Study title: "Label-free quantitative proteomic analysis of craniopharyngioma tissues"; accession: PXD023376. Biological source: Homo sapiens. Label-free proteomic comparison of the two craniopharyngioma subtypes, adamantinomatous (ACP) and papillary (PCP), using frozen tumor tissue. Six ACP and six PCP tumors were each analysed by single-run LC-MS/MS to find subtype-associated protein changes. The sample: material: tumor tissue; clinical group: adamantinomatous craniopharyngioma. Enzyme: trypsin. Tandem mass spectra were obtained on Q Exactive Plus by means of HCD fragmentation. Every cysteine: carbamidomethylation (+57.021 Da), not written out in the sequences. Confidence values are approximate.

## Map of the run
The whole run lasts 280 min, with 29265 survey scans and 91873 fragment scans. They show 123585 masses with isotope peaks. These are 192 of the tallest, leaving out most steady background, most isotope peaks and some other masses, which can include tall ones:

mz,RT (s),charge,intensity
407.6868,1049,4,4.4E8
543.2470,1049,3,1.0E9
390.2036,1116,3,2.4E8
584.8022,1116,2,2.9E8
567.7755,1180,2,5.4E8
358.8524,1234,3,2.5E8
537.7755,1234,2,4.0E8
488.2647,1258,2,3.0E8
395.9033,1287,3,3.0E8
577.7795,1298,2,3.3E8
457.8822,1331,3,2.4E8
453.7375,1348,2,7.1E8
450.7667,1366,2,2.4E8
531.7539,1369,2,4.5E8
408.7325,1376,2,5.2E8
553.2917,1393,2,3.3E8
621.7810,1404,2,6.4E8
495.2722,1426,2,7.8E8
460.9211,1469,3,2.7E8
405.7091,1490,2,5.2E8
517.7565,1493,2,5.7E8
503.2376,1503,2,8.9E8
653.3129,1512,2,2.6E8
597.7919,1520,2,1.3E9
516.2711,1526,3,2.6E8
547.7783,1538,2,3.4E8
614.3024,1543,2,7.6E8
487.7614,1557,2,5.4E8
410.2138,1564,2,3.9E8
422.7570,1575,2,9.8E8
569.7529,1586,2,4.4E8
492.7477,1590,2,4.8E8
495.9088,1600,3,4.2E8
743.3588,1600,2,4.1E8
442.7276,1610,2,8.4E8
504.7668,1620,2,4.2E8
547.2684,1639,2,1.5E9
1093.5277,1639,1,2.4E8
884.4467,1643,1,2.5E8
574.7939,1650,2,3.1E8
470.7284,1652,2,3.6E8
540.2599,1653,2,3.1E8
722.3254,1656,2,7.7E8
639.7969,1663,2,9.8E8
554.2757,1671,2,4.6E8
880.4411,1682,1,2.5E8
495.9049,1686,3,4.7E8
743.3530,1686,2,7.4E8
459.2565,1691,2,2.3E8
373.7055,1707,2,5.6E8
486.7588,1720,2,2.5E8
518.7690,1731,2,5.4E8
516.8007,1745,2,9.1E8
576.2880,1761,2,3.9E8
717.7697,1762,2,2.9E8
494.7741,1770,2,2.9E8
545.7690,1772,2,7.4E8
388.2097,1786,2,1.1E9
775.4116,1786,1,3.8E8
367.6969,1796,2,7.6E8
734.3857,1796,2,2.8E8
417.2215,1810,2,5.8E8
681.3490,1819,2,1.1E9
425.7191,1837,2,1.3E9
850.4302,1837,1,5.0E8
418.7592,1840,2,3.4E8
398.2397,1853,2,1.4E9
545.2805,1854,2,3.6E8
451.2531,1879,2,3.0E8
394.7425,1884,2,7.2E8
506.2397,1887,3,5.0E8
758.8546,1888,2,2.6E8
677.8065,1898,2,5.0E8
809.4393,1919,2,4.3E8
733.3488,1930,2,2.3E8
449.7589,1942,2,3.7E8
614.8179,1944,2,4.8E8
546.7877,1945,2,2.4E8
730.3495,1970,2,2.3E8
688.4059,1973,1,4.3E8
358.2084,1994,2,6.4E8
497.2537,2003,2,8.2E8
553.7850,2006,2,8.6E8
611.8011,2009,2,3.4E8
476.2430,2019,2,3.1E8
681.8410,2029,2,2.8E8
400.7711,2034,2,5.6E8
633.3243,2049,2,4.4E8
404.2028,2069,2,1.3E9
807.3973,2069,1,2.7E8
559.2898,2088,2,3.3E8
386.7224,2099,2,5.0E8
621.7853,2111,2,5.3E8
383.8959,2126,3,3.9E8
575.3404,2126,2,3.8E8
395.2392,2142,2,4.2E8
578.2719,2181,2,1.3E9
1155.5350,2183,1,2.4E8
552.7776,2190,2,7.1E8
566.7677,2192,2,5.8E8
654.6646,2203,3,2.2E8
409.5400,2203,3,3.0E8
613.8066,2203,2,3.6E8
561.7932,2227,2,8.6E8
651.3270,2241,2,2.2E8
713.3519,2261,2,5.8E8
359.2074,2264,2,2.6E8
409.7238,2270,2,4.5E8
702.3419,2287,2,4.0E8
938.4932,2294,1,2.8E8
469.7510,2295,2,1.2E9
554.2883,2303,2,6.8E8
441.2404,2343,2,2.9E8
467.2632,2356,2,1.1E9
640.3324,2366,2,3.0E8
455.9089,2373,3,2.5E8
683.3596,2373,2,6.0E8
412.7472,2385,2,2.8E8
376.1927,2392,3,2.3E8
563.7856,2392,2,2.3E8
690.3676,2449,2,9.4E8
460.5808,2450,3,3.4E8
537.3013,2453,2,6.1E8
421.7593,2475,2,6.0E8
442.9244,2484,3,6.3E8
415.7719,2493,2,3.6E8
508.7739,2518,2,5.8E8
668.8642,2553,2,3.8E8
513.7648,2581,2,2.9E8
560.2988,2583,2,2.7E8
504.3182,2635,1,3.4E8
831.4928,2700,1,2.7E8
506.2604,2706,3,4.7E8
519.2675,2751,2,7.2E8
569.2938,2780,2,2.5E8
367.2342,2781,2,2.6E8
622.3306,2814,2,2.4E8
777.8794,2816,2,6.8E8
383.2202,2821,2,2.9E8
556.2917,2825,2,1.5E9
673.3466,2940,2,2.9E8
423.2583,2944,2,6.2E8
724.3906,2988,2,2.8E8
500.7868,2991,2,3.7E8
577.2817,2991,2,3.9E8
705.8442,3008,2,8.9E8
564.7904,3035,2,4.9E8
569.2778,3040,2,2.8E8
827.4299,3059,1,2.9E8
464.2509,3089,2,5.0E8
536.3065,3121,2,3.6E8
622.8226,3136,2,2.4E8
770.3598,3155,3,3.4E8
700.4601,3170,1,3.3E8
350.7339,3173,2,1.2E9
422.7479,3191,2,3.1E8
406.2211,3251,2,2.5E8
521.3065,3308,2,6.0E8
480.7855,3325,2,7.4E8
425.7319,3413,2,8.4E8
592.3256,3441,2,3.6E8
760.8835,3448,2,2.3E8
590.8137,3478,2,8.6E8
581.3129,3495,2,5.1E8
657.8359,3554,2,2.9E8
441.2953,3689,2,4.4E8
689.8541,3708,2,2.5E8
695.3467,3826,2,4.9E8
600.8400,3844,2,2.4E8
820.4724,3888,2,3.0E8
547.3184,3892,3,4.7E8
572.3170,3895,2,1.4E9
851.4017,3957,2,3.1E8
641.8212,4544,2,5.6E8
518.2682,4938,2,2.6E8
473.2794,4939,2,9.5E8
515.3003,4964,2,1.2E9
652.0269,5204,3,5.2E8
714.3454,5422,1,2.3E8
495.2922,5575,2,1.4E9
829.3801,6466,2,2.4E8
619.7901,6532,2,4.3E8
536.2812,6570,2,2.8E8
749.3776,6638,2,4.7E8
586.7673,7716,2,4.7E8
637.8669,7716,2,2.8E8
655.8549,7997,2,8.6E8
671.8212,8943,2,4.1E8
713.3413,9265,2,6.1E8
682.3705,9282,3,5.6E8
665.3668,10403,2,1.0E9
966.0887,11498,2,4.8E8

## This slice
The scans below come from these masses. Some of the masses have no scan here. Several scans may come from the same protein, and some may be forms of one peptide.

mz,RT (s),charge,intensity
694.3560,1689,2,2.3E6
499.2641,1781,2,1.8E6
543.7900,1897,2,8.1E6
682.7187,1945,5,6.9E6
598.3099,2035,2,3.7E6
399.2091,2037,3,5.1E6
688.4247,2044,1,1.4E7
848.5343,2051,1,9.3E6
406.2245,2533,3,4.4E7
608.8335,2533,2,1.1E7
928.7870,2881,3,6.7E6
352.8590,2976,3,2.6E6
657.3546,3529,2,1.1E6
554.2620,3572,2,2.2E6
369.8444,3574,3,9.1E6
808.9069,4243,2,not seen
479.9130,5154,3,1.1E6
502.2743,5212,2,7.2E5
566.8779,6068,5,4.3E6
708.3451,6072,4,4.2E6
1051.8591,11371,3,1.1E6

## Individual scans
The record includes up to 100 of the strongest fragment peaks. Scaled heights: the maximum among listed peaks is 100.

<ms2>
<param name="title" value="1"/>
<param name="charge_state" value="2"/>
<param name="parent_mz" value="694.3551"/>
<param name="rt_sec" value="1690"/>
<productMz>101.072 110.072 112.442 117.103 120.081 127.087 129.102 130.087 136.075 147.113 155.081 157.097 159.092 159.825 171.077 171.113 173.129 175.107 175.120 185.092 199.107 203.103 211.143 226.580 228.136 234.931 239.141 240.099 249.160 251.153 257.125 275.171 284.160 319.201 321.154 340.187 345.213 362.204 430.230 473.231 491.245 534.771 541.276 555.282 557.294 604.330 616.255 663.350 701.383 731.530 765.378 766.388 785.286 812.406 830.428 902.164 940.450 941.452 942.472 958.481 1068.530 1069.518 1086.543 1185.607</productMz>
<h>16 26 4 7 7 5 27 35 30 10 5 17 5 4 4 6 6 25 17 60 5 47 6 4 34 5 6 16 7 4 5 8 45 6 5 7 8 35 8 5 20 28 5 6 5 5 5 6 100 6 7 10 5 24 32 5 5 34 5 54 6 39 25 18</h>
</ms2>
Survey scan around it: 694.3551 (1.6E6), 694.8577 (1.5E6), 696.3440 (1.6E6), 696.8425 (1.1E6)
Interpreted peaks: 147.113 y1 +K, 275.171 y3 +GA, 362.204 y4 +S, 491.245 y5 +E, 604.330 y6 +L, 701.383 y7 +P, 830.428 y8 +E, 958.481 y9 +Q, 1086.543 y10 +Q, 1185.607 y11 +V, 203.103 b2 +TT, 430.230 b4 +VQ, 129.102 y1-H2O, 130.087 y1-NH3, 473.231 y5-H2O, 941.452 y9-NH3, 1068.530 y10-H2O, 1069.518 y10-NH3, 534.771 y10-H2O++, 185.092 b2-H2O, 284.160 b3-H2O, 175.107 a2, 211.143 internal PL, 228.136 internal VQ, 257.125 internal QQ, 340.187 internal EPL, 555.282 internal PLESGA, 101.072 Imm-Q
Potential peptides:
1. TTVQQEPLESGAK (prob. 0.99)

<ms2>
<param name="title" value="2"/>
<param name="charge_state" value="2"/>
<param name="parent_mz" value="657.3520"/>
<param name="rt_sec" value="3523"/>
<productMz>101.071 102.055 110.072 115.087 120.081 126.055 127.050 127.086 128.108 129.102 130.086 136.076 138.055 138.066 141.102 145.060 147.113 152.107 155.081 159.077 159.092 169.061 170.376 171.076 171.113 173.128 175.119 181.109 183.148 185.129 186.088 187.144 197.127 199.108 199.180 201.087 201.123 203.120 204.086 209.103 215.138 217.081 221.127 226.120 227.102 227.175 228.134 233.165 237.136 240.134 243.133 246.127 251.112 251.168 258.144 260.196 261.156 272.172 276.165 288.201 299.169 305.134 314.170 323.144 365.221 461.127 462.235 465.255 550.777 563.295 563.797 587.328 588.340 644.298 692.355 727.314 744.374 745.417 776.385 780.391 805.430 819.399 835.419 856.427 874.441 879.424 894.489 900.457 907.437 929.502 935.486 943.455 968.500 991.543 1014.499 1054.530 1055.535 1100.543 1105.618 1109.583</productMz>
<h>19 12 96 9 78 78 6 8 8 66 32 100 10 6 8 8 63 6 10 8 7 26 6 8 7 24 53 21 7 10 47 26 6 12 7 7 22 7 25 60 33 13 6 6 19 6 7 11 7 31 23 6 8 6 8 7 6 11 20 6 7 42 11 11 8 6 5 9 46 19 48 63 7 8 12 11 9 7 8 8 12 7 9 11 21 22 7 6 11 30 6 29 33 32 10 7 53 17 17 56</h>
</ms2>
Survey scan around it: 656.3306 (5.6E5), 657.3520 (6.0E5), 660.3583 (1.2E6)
Interpreted peaks: 147.113 y1 +K, 260.196 y2 +L, 991.543 y9, 1105.618 y10 +N, 209.103 b2 +HA, 323.144 b3 +N, 744.374 b8, 907.437 b9 +Y, 1054.530 b10 +F, 129.102 y1-H2O, 130.086 y1-NH3, 305.134 b3-H2O, 181.109 a2, 110.072 Imm-H, 120.081 Imm-F, 136.076 Imm-Y
Potential peptides:
1. HANPGGPIYFLK (prob. 0.98)

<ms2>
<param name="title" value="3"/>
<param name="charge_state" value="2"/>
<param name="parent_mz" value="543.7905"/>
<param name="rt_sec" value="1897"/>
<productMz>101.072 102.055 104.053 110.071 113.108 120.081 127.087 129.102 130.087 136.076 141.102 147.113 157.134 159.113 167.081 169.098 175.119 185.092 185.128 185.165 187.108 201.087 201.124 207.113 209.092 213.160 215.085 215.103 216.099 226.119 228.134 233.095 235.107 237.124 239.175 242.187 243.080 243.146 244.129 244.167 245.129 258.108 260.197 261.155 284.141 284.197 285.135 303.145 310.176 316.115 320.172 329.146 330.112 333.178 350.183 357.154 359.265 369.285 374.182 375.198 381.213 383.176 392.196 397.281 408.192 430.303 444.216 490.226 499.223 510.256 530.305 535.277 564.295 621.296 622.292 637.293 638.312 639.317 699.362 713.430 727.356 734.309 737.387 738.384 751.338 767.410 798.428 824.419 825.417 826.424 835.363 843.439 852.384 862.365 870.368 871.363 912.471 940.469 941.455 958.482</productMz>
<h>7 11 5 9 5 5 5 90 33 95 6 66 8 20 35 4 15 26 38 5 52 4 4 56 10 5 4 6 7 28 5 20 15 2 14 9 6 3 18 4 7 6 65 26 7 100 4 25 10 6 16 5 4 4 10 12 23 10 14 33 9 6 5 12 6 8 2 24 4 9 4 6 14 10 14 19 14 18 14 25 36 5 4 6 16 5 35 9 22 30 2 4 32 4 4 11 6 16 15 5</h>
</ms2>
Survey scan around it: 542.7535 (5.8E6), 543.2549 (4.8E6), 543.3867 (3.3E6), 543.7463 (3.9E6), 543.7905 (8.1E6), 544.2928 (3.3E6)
Interpreted peaks: 147.113 y1 +K, 261.155 y2 +N, 767.410 y6, 320.172 b2 +YR, 564.295 b4 +PF, 727.356 b5 +Y, 826.424 b6 +V, 940.469 b7 +N, 129.102 y1-H2O, 130.087 y1-NH3, 243.146 y2-H2O, 244.129 y2-NH3, 303.145 b2-NH3, 699.362 a5, 798.428 a6, 912.471 a7, 535.277 p-NH3++, 408.192 internal PFY, 120.081 Imm-F, 136.076 Imm-Y, 245.129 y2-NH3 M+1
Potential peptides:
1. YRPFYVNK (prob. 0.98)

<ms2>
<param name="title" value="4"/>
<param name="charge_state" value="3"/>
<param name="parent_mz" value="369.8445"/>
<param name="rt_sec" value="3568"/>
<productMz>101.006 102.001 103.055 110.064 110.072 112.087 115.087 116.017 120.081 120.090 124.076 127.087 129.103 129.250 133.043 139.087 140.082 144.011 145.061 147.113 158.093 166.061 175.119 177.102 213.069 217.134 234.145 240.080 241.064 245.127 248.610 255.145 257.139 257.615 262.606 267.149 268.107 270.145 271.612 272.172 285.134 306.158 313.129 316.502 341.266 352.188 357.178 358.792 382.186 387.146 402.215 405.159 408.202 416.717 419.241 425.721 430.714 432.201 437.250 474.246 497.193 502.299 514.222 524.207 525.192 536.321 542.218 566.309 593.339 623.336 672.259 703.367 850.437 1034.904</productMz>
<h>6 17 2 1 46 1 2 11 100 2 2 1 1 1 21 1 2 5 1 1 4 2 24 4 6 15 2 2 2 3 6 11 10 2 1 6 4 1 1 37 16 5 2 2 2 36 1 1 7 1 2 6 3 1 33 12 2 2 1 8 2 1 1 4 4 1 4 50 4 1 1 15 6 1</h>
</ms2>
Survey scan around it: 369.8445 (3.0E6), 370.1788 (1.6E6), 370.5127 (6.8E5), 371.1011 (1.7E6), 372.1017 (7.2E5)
Interpreted peaks: 175.119 y1 +R, 272.172 y2 +P, 419.241 y3 +F, 566.309 y4 +F, 703.367 y5 +H, 352.188 y5++, 850.437 y6 +F, 425.721 y6++, 474.246 y7++ +P, 316.502 y7+++, 405.159 b3 +CPF, 542.218 b4 +H, 271.612 b4++, 158.093 y1-NH3, 255.145 y2-NH3, 402.215 y3-NH3, 240.080 b2-H2O, 387.146 b3-H2O, 524.207 b4-H2O, 262.606 b4-H2O++, 133.043 a1, 514.222 a4, 217.134 internal PF-CO, 245.127 internal PF, 257.139 internal FH-CO, 285.134 internal FH, 382.186 internal PFH, 432.201 internal FHF, 110.072 Imm-H, 112.087 Imm-R-NH3, 120.081 Imm-F
Potential peptides:
1. CPFHFFPR (prob. 0.99)

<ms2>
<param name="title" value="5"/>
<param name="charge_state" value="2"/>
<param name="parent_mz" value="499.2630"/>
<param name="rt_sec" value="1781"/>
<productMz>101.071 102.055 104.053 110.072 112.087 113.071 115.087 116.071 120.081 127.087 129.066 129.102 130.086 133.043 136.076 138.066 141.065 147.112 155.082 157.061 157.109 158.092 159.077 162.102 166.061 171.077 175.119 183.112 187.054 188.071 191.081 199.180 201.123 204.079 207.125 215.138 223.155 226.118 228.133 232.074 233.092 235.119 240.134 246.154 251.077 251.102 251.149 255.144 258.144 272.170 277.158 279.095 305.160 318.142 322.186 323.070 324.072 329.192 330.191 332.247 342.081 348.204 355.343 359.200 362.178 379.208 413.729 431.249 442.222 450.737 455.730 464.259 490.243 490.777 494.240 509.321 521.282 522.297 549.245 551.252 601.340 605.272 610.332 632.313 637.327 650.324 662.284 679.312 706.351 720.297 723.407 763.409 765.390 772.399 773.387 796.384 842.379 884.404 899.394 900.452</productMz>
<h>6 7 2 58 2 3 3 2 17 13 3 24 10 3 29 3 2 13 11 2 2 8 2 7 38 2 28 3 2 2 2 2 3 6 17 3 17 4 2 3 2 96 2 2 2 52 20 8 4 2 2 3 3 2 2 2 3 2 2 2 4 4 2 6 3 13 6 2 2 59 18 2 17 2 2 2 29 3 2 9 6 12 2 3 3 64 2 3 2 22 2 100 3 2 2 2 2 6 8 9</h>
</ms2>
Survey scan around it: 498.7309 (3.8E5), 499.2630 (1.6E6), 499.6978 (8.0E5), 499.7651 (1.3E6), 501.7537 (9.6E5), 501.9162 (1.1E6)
Interpreted peaks: 175.119 y1 +R, 322.186 y2 +F, 464.259 y4 +AA, 521.282 y5 +G, 650.324 y6 +E, 763.409 y7 +L, 450.737 y8++ +H, 235.119 b2 +PH, 348.204 b3 +L, 157.109 y1-H2O, 158.092 y1-NH3, 305.160 y2-NH3, 632.313 y6-H2O, 442.222 y8-NH3++, 330.191 b3-H2O, 207.125 a2, 101.071 internal GA-CO, 129.066 internal GA, 223.155 internal HL-CO, 251.149 internal HL, 102.055 Imm-E, 110.072 Imm-H, 112.087 Imm-R-NH3, 120.081 Imm-F
Potential peptides:
1. PHLEGAAFR (prob. 0.99)

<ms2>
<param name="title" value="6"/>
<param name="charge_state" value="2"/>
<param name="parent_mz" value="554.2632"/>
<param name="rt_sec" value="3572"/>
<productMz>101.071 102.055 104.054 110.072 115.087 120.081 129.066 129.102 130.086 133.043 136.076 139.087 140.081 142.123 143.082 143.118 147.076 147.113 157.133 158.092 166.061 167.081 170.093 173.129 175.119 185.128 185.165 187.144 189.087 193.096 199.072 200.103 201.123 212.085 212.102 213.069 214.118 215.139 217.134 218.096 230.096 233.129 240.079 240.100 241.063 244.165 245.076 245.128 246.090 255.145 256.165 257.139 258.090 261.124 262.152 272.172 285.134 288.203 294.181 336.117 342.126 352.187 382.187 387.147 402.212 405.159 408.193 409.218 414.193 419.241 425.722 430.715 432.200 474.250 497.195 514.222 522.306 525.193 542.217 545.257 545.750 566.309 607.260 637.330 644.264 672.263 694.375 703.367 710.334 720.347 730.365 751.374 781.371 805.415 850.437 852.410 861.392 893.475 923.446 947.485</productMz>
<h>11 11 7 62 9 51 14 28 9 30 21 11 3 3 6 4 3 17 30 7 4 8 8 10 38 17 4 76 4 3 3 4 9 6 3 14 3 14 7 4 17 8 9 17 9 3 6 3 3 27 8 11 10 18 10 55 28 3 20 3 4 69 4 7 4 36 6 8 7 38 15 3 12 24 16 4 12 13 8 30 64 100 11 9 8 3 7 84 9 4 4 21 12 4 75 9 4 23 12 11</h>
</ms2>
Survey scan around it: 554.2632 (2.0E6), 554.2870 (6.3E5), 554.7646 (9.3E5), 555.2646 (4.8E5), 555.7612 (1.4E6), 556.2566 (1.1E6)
Same neutral mass as scan 4, at another charge and at about the same time. Shared peaks include that scan's y2, y3, y4, y5, y5++, y6, y6++ and y7++.
Interpreted peaks: 175.119 y1 +R, 272.172 y2 +P, 419.241 y3 +F, 566.309 y4 +F, 703.367 y5 +H, 352.187 y5++, 850.437 y6 +F, 425.722 y6++, 947.485 y7 +P, 474.250 y7++, 258.090 b2 +CP, 405.159 b3 +F, 542.217 b4 +H, 158.092 y1-NH3, 255.145 y2-NH3, 402.212 y3-NH3, 240.079 b2-H2O, 387.147 b3-H2O, 133.043 a1, 230.096 a2, 514.222 a4, 545.257 p-H2O++, 545.750 p-NH3++, 217.134 internal PF-CO, 245.128 internal PF, 257.139 internal FH-CO, 285.134 internal FH, 382.187 internal PFH, 432.200 internal FHF, 110.072 Imm-H, 120.081 Imm-F
Potential peptides:
1. CPFHFFPR (prob. 0.99)
Likely interfering peptide: ALAAAGYDVEK [z=2] - 147.113 y1, 185.128 b2, 256.165 b3, 710.334 y6, 781.371 y7, 852.410 y8, 923.446 y9

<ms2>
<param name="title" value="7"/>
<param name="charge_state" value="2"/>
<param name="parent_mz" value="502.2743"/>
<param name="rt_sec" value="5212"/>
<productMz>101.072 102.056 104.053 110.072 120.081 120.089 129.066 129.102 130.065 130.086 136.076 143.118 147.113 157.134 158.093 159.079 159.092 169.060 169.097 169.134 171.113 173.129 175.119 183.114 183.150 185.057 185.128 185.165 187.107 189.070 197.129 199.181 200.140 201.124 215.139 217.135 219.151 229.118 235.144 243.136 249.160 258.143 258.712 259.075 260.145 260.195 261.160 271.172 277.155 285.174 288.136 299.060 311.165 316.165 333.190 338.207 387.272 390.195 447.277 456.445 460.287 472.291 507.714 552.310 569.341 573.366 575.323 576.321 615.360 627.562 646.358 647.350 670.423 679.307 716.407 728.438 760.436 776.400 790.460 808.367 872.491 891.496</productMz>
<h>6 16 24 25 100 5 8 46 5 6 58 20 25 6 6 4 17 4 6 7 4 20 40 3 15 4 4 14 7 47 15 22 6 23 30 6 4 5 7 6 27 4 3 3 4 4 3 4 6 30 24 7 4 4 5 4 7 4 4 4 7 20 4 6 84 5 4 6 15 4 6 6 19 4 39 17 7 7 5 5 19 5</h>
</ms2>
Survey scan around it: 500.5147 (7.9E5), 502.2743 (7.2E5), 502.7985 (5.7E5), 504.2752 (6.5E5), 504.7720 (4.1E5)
Interpreted peaks: 175.119 y1 +R, 472.291 y4 +PIS, 569.341 y5 +P, 285.174 y5++, 716.407 y6 +F, 872.491 y8 +GV, 189.070 b2 +MG, 288.136 b3 +V, 158.093 y1-NH3, 552.310 y5-NH3, 260.145 a3, 104.053 Imm-M, 120.081 Imm-F
Potential peptides:
1. MGVFPPISR (prob. 0.99)

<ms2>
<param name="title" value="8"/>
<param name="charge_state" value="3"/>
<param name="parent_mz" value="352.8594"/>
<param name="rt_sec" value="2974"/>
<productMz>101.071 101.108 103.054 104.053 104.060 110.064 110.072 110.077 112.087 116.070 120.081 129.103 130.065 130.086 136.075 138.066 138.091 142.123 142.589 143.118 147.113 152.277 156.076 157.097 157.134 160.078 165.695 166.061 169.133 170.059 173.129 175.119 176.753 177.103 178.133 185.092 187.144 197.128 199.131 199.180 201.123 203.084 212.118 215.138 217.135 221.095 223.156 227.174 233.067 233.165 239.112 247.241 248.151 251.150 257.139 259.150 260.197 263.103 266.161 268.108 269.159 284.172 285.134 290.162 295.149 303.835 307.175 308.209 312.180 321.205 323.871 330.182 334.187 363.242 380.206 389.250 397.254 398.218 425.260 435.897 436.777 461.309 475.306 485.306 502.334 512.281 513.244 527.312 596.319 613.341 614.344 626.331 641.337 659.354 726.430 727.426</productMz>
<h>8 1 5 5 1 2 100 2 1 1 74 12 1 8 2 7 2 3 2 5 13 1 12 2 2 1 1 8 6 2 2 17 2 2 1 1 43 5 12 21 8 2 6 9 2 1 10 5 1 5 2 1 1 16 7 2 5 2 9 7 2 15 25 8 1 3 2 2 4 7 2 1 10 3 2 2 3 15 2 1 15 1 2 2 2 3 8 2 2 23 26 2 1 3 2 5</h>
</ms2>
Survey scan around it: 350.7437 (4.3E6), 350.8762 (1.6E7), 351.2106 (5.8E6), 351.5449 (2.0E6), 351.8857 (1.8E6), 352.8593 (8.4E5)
Interpreted peaks: 147.113 y1 +K, 284.172 y2 +H, 142.589 y2++, 397.254 y3 +I, 199.131 y3++, 512.281 y4 +D, 659.354 y5 +F, 330.182 y5++, 303.835 y7+++ +HL, 285.134 b2 +FH, 398.218 b3 +L, 129.103 y1-H2O, 130.086 y1-NH3, 266.161 y2-H2O, 641.337 y5-H2O, 380.206 b3-H2O, 257.139 a2, 223.156 internal HL-CO, 251.150 internal HL, 263.103 internal FD, 513.244 internal HLFD, 101.108 Imm-K, 110.072 Imm-H, 120.081 Imm-F
Potential peptides:
1. FHLFDIHK (prob. 0.99)

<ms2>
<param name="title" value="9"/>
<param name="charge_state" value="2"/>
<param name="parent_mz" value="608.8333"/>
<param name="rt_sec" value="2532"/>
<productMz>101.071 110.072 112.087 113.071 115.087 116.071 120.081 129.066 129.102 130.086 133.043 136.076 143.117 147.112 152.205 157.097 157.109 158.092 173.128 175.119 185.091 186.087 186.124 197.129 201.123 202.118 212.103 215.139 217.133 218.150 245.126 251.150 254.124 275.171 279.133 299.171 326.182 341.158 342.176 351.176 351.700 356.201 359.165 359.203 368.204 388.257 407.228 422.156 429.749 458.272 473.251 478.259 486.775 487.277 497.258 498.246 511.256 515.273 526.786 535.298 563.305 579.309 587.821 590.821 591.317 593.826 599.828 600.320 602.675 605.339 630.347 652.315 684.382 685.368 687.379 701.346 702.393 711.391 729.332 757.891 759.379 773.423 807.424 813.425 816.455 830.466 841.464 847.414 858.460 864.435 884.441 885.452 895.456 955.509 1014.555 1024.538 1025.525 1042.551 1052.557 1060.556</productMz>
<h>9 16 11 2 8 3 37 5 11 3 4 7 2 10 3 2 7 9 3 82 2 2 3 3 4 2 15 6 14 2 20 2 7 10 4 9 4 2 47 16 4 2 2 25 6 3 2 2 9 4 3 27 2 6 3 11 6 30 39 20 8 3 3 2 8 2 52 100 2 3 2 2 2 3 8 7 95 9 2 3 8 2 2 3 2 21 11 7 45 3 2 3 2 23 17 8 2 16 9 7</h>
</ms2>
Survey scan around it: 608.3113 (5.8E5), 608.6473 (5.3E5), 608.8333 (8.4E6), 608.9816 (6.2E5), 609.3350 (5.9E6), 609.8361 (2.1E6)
Interpreted peaks: 175.119 y1 +R, 359.203 y3 +PS, 458.272 y4 +V, 605.339 y5 +F, 702.393 y6 +P, 351.700 y6++, 429.749 y7++ +R, 486.775 y8++ +N, 535.298 y9++ +P, 245.126 b2 +FP, 515.273 b4 +NR, 858.460 b7 +PFV, 955.509 b8 +P, 478.259 b8++, 1042.551 b9 +S, 157.109 y1-H2O, 158.092 y1-NH3, 342.176 y3-NH3, 684.382 y6-H2O, 685.368 y6-NH3, 841.464 y7-NH3, 1052.557 y9-NH3, 526.786 y9-NH3++, 341.158 b3-H2O, 497.258 b4-H2O, 498.246 b4-NH3, 1024.538 b9-H2O, 1025.525 b9-NH3, 217.133 a2, 487.277 a4, 830.466 a7, 1014.555 a9, 599.828 p-H2O++, 600.320 p-NH3++, 157.097 internal PS-CO, 185.091 internal PS, 197.129 internal VP, 212.103 internal PN, 368.204 internal PNR, 711.391 internal PNRPFV, 112.087 Imm-R-NH3, 120.081 Imm-F
Potential peptides:
1. FPNRPFVPSR (prob. 0.99)

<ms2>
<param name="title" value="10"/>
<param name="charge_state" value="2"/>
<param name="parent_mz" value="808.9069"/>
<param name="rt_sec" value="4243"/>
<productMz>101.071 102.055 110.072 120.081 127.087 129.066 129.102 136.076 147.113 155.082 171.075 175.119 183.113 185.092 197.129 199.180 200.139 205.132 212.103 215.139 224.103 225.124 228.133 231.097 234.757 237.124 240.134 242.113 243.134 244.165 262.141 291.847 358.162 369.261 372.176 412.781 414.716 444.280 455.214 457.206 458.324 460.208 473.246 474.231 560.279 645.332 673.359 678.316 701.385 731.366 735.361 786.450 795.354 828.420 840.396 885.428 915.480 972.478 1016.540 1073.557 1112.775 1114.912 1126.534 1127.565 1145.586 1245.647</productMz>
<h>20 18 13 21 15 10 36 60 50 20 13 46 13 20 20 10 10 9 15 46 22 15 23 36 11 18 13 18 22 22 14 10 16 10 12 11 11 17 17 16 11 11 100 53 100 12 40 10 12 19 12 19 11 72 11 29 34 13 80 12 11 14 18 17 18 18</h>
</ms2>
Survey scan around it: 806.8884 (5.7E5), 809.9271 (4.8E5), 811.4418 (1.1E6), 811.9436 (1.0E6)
Interpreted peaks: 175.119 y1 +R, 473.246 y5, 560.279 y6 +S, 673.359 y7 +L, 786.450 y8 +L, 915.480 y9 +E, 1016.540 y10 +T, 1245.647 y12 +TQ, 243.134 b2 +EI, 372.176 b3 +E, 225.124 b2-H2O, 455.214 b4-H2O, 102.055 a1, 215.139 a2, 224.103 internal SPG-H2O, 242.113 internal SPG, 460.208 internal ETQT, 101.071 Imm-Q
Potential peptides:
1. EIETQTELLSPGSGR (prob. 0.99)

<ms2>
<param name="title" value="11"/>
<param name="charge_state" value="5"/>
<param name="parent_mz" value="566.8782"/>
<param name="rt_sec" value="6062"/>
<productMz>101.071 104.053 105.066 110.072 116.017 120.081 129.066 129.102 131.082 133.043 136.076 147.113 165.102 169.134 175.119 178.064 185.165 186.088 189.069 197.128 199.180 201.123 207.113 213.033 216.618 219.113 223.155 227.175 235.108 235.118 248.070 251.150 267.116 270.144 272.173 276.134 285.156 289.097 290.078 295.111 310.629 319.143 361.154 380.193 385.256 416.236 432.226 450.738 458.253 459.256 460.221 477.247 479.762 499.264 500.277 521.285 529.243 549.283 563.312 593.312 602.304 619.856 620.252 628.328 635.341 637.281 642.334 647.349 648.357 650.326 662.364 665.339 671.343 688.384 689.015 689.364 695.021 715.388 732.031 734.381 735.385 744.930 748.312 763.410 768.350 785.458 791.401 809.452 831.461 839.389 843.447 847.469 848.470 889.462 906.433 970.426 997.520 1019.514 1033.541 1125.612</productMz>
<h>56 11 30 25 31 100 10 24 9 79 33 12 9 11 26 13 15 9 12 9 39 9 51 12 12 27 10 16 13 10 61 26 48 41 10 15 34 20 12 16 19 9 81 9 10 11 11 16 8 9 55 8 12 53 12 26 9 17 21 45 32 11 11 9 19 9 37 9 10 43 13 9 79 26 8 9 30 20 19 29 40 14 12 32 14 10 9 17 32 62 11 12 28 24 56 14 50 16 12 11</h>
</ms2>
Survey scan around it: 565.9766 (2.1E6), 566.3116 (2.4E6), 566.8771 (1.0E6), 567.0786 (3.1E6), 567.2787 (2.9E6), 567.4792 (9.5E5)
Against scan 5, the neutral mass is about 1832.84 Da heavier. Shared peaks include that scan's y1, y5, y6, y7 and y8++.
Interpreted peaks: 175.119 y1 +R, 521.285 y5, 650.326 y6 +E, 763.410 y7 +L, 450.738 y8++ +H, 997.520 y9 +P, 499.264 y9++, 1125.612 y10 +K, 563.312 y10++, 619.856 y11++ +L, 688.384 y12++ +H, 459.256 y12+++, 744.930 y13++ +L, 809.452 y14++ +E, 889.462 y15++ +C, 593.312 y15+++, 642.334 y16+++ +F, 671.343 y17+++ +S, 695.021 y18+++ +A, 248.070 b2 +SC, 361.154 b3 +L, 460.221 b4 +V, 620.252 b5 +C, 748.312 b6 +Q, 432.226 a4, 380.193 internal ELH, 477.247 internal PHLE, 101.071 Imm-Q, 110.072 Imm-H, 120.081 Imm-F, 133.043 Imm-C(cam)
Potential peptides:
1. SCLVCQASFCELHLKPHLEGAAFR (prob. 0.99)
Likely interfering peptide: VGQISFDLPR [z=2] - 272.173 y2, 285.156 b3, 385.256 y3, 647.349 y5, 734.381 y6, 847.469 y7

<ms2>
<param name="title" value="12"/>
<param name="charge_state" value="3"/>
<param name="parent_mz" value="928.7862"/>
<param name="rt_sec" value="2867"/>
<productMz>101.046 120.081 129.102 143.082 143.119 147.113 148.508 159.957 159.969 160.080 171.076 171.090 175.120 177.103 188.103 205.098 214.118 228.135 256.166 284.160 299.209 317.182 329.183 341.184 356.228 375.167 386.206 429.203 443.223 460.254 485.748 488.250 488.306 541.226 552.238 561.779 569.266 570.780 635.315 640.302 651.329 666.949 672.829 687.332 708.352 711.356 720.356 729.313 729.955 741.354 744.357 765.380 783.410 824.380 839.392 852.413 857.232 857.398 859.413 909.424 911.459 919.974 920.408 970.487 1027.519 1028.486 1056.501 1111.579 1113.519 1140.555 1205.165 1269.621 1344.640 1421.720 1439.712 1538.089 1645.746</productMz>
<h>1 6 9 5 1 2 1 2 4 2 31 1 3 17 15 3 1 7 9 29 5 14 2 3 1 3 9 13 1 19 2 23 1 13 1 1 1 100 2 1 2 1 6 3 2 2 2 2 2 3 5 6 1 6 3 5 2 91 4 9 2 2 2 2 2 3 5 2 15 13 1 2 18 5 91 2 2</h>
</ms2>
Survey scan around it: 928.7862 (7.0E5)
Interpreted peaks: -
Potential peptides: unknown

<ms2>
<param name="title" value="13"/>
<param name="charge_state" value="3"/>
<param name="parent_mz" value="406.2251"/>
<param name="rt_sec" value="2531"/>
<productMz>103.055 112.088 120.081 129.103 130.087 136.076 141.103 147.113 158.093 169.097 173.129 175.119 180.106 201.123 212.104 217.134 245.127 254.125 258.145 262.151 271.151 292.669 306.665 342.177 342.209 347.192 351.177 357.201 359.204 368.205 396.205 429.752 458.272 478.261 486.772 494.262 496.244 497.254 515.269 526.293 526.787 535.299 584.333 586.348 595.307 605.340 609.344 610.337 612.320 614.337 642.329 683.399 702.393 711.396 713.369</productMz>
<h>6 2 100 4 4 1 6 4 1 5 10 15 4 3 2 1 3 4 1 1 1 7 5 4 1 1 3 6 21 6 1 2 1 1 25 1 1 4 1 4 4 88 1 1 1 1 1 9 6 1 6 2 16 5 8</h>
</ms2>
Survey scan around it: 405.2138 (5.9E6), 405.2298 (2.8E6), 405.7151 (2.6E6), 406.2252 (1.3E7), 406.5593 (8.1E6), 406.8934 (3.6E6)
The same neutral mass as scan 9, in a different charge state and at about the same time. Shared peaks include scan 9's y1, y3, y4, y5, y6, y7++, y8++ and y9++.
Interpreted peaks: 175.119 y1 +R, 262.151 y2 +S, 359.204 y3 +P, 180.106 y3++, 458.272 y4 +V, 605.340 y5 +F, 702.393 y6 +P, 429.752 y7++ +R, 486.772 y8++ +N, 535.299 y9++ +P, 357.201 y9+++, 245.127 b2 +FP, 515.269 b4 +NR, 612.320 b5 +P, 306.665 b5++, 478.261 b8++ +FVP, 158.093 y1-NH3, 342.177 y3-NH3, 526.293 y9-H2O++, 526.787 y9-NH3++, 217.134 a2, 584.333 a5, 212.104 internal PN, 271.151 internal NR, 368.205 internal PNR, 711.396 internal PNRPFV, 112.088 Imm-R-NH3, 120.081 Imm-F
Potential peptides:
1. FPNRPFVPSR (prob. 0.99)

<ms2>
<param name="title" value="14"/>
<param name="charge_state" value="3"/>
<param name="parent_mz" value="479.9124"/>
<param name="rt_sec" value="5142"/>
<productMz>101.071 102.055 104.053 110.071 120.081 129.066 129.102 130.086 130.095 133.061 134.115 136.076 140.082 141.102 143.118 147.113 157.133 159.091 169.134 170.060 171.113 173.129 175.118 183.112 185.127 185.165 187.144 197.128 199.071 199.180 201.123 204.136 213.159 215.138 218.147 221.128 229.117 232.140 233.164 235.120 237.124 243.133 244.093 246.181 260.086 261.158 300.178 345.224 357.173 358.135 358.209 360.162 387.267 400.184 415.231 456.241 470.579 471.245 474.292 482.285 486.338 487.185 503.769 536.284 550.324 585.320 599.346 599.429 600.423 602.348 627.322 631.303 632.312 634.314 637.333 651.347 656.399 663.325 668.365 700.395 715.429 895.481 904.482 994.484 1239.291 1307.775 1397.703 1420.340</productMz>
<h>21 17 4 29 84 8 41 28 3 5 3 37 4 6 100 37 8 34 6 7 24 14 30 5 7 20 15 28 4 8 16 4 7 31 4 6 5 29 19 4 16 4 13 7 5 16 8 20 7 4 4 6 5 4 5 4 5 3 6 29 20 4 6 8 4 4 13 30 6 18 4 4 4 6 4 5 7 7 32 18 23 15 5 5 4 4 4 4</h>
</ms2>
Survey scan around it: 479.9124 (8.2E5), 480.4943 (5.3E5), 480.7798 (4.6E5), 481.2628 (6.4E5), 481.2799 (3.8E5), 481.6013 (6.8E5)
Interpreted peaks: 175.118 y1 +R, 232.140 y2 +G, 345.224 y3 +I, 482.285 y4 +H, 668.365 y5 +W, 895.481 y7 +NL, 634.314 y10++ +EDQ, 171.113 b2 +GL, 632.312 b11++, 651.347 y5-NH3, 503.769 y8-NH3++, 143.118 a2, 358.135 internal DQN, 101.071 Imm-Q, 102.055 Imm-E, 110.071 Imm-H, 159.091 Imm-W
Potential peptides:
1. GLEDQNLWHIGR (prob. 0.99)

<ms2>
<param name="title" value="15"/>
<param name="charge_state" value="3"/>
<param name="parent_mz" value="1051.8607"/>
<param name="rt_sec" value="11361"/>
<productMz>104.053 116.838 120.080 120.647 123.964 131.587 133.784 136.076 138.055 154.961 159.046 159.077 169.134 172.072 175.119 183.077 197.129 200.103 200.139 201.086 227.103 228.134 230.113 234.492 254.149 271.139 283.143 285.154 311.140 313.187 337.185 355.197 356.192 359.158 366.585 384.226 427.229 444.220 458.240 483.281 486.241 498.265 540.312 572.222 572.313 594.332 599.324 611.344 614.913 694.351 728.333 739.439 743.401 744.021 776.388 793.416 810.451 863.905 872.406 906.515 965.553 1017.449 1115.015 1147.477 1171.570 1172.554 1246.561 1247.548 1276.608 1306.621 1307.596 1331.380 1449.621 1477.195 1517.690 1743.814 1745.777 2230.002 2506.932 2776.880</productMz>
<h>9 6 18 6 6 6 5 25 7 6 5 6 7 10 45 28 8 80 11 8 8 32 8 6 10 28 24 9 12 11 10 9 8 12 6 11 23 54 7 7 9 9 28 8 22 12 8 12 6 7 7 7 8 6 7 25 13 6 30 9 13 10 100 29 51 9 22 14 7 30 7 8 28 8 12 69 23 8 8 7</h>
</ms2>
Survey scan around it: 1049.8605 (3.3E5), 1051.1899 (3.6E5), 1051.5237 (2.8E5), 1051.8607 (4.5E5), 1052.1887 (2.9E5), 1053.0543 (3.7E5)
Interpreted peaks: 285.154 b4, 356.192 b5 +A, 427.229 b6 +A, 498.265 b7 +A, 200.139 y2-H2O
Potential peptides:
1. AAAAAAAAAAAAAAAGAGAGAKQTPADGEASGESEPAK via the M+2 peak (prob. 0.35)
2. AAAAAAAAAAAAAAAGAGAGAKQ[Deamidated]TPADGEASGESEPAK via the M+1 peak (prob. 0.25)
3. VREVEVVPSNM[Oxidation]WGGQGLLGASVRFCSFR (prob. 0.15)

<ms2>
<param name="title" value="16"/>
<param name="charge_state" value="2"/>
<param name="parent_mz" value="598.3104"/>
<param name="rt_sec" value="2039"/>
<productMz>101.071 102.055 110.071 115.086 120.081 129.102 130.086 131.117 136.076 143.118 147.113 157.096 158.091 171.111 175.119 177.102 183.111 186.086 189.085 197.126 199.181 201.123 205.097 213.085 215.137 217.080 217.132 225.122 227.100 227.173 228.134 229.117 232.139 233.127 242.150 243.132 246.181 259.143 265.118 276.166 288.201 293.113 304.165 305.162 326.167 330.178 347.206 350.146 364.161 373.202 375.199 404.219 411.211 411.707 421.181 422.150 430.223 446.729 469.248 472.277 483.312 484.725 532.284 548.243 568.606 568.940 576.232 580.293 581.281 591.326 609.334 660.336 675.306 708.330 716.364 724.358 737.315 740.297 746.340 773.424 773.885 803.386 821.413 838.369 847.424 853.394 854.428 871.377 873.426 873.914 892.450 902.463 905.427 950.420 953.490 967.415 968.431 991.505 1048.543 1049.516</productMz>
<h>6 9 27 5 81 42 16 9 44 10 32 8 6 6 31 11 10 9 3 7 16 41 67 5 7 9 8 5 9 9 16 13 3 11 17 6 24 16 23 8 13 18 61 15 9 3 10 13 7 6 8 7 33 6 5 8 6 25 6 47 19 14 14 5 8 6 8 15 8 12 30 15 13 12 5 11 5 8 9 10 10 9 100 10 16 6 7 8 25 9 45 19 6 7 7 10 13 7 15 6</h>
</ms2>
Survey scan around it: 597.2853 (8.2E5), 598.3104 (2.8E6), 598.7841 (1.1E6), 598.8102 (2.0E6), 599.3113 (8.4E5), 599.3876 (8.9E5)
Interpreted peaks: 147.113 y1 +K, 246.181 y2 +V, 472.277 y4 +PE, 609.334 y5 +H, 724.358 y6 +D, 821.413 y7 +P, 411.211 y7++, 892.450 y8 +A, 446.729 y8++, 1048.543 y10 +GV, 205.097 b2 +FG, 304.165 b3 +V, 375.199 b4 +A, 129.102 y1-H2O, 130.086 y1-NH3, 591.326 y5-H2O, 803.386 b8-H2O, 177.102 a2, 347.206 a4, 143.118 internal VA-CO, 157.096 internal GV, 171.111 internal VA, 201.123 internal EV-CO, 213.085 internal PD, 227.100 internal PE, 228.134 internal GVA, 229.117 internal EV, 350.146 internal PDH, 364.161 internal HPE, 421.181 internal APDH, 675.306 internal PDHPEV, 102.055 Imm-E, 110.071 Imm-H, 120.081 Imm-F
Potential peptides:
1. FGVAPDHPEVK (prob. 0.99)

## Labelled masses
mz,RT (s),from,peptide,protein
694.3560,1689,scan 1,TTVQQEPLESGAK,YLPM1
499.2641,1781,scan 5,PHLEGAAFR,TRIM29
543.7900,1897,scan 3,YRPFYVNK,TRIM29
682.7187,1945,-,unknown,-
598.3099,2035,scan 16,FGVAPDHPEVK,FDXR
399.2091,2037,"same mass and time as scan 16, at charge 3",FGVAPDHPEVK,FDXR
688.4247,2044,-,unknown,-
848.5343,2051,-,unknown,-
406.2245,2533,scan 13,FPNRPFVPSR,ODAPH
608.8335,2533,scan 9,FPNRPFVPSR,ODAPH
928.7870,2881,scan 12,unknown,-
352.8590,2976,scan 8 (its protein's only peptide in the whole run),FHLFDIHK,POMK (rests on one peptide)
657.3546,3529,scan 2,HANPGGPIYFLK,TLR3
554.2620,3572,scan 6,CPFHFFPR,ODAPH
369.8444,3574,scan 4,CPFHFFPR,ODAPH
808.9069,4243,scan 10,EIETQTELLSPGSGR,NECTIN4
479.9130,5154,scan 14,GLEDQNLWHIGR,NECTIN4
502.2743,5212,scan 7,MGVFPPISR,NUP155
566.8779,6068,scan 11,SCLVCQASFCELHLKPHLEGAAFR,TRIM29
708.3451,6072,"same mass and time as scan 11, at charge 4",SCLVCQASFCELHLKPHLEGAAFR,TRIM29
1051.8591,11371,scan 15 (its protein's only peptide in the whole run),AAAAAAAAAAAAAAAGAGAGAKQTPADGEASGESEPAK via the M+2 peak (only a guess),"SLC12A2, if the peptide is right (rests on one peptide)"

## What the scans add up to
- Scans 3, 5 and 11: 3 peptides of Tripartite motif-containing protein 29 (TRIM29, Q14134). These scans cover residues 186-209 and 571-578 of its 588 residues.
- Scans 4, 6, 9 and 13: 2 peptides of Odontogenesis associated phosphoprotein (ODAPH, Q17RF5). These scans cover residues 70-77 and 85-94 of its 130 residues.
- Scans 10 and 14: 2 peptides of Nectin-4 (NECTIN4, Q96NY8). These scans cover residues 252-263 and 453-467 of its 510 residues.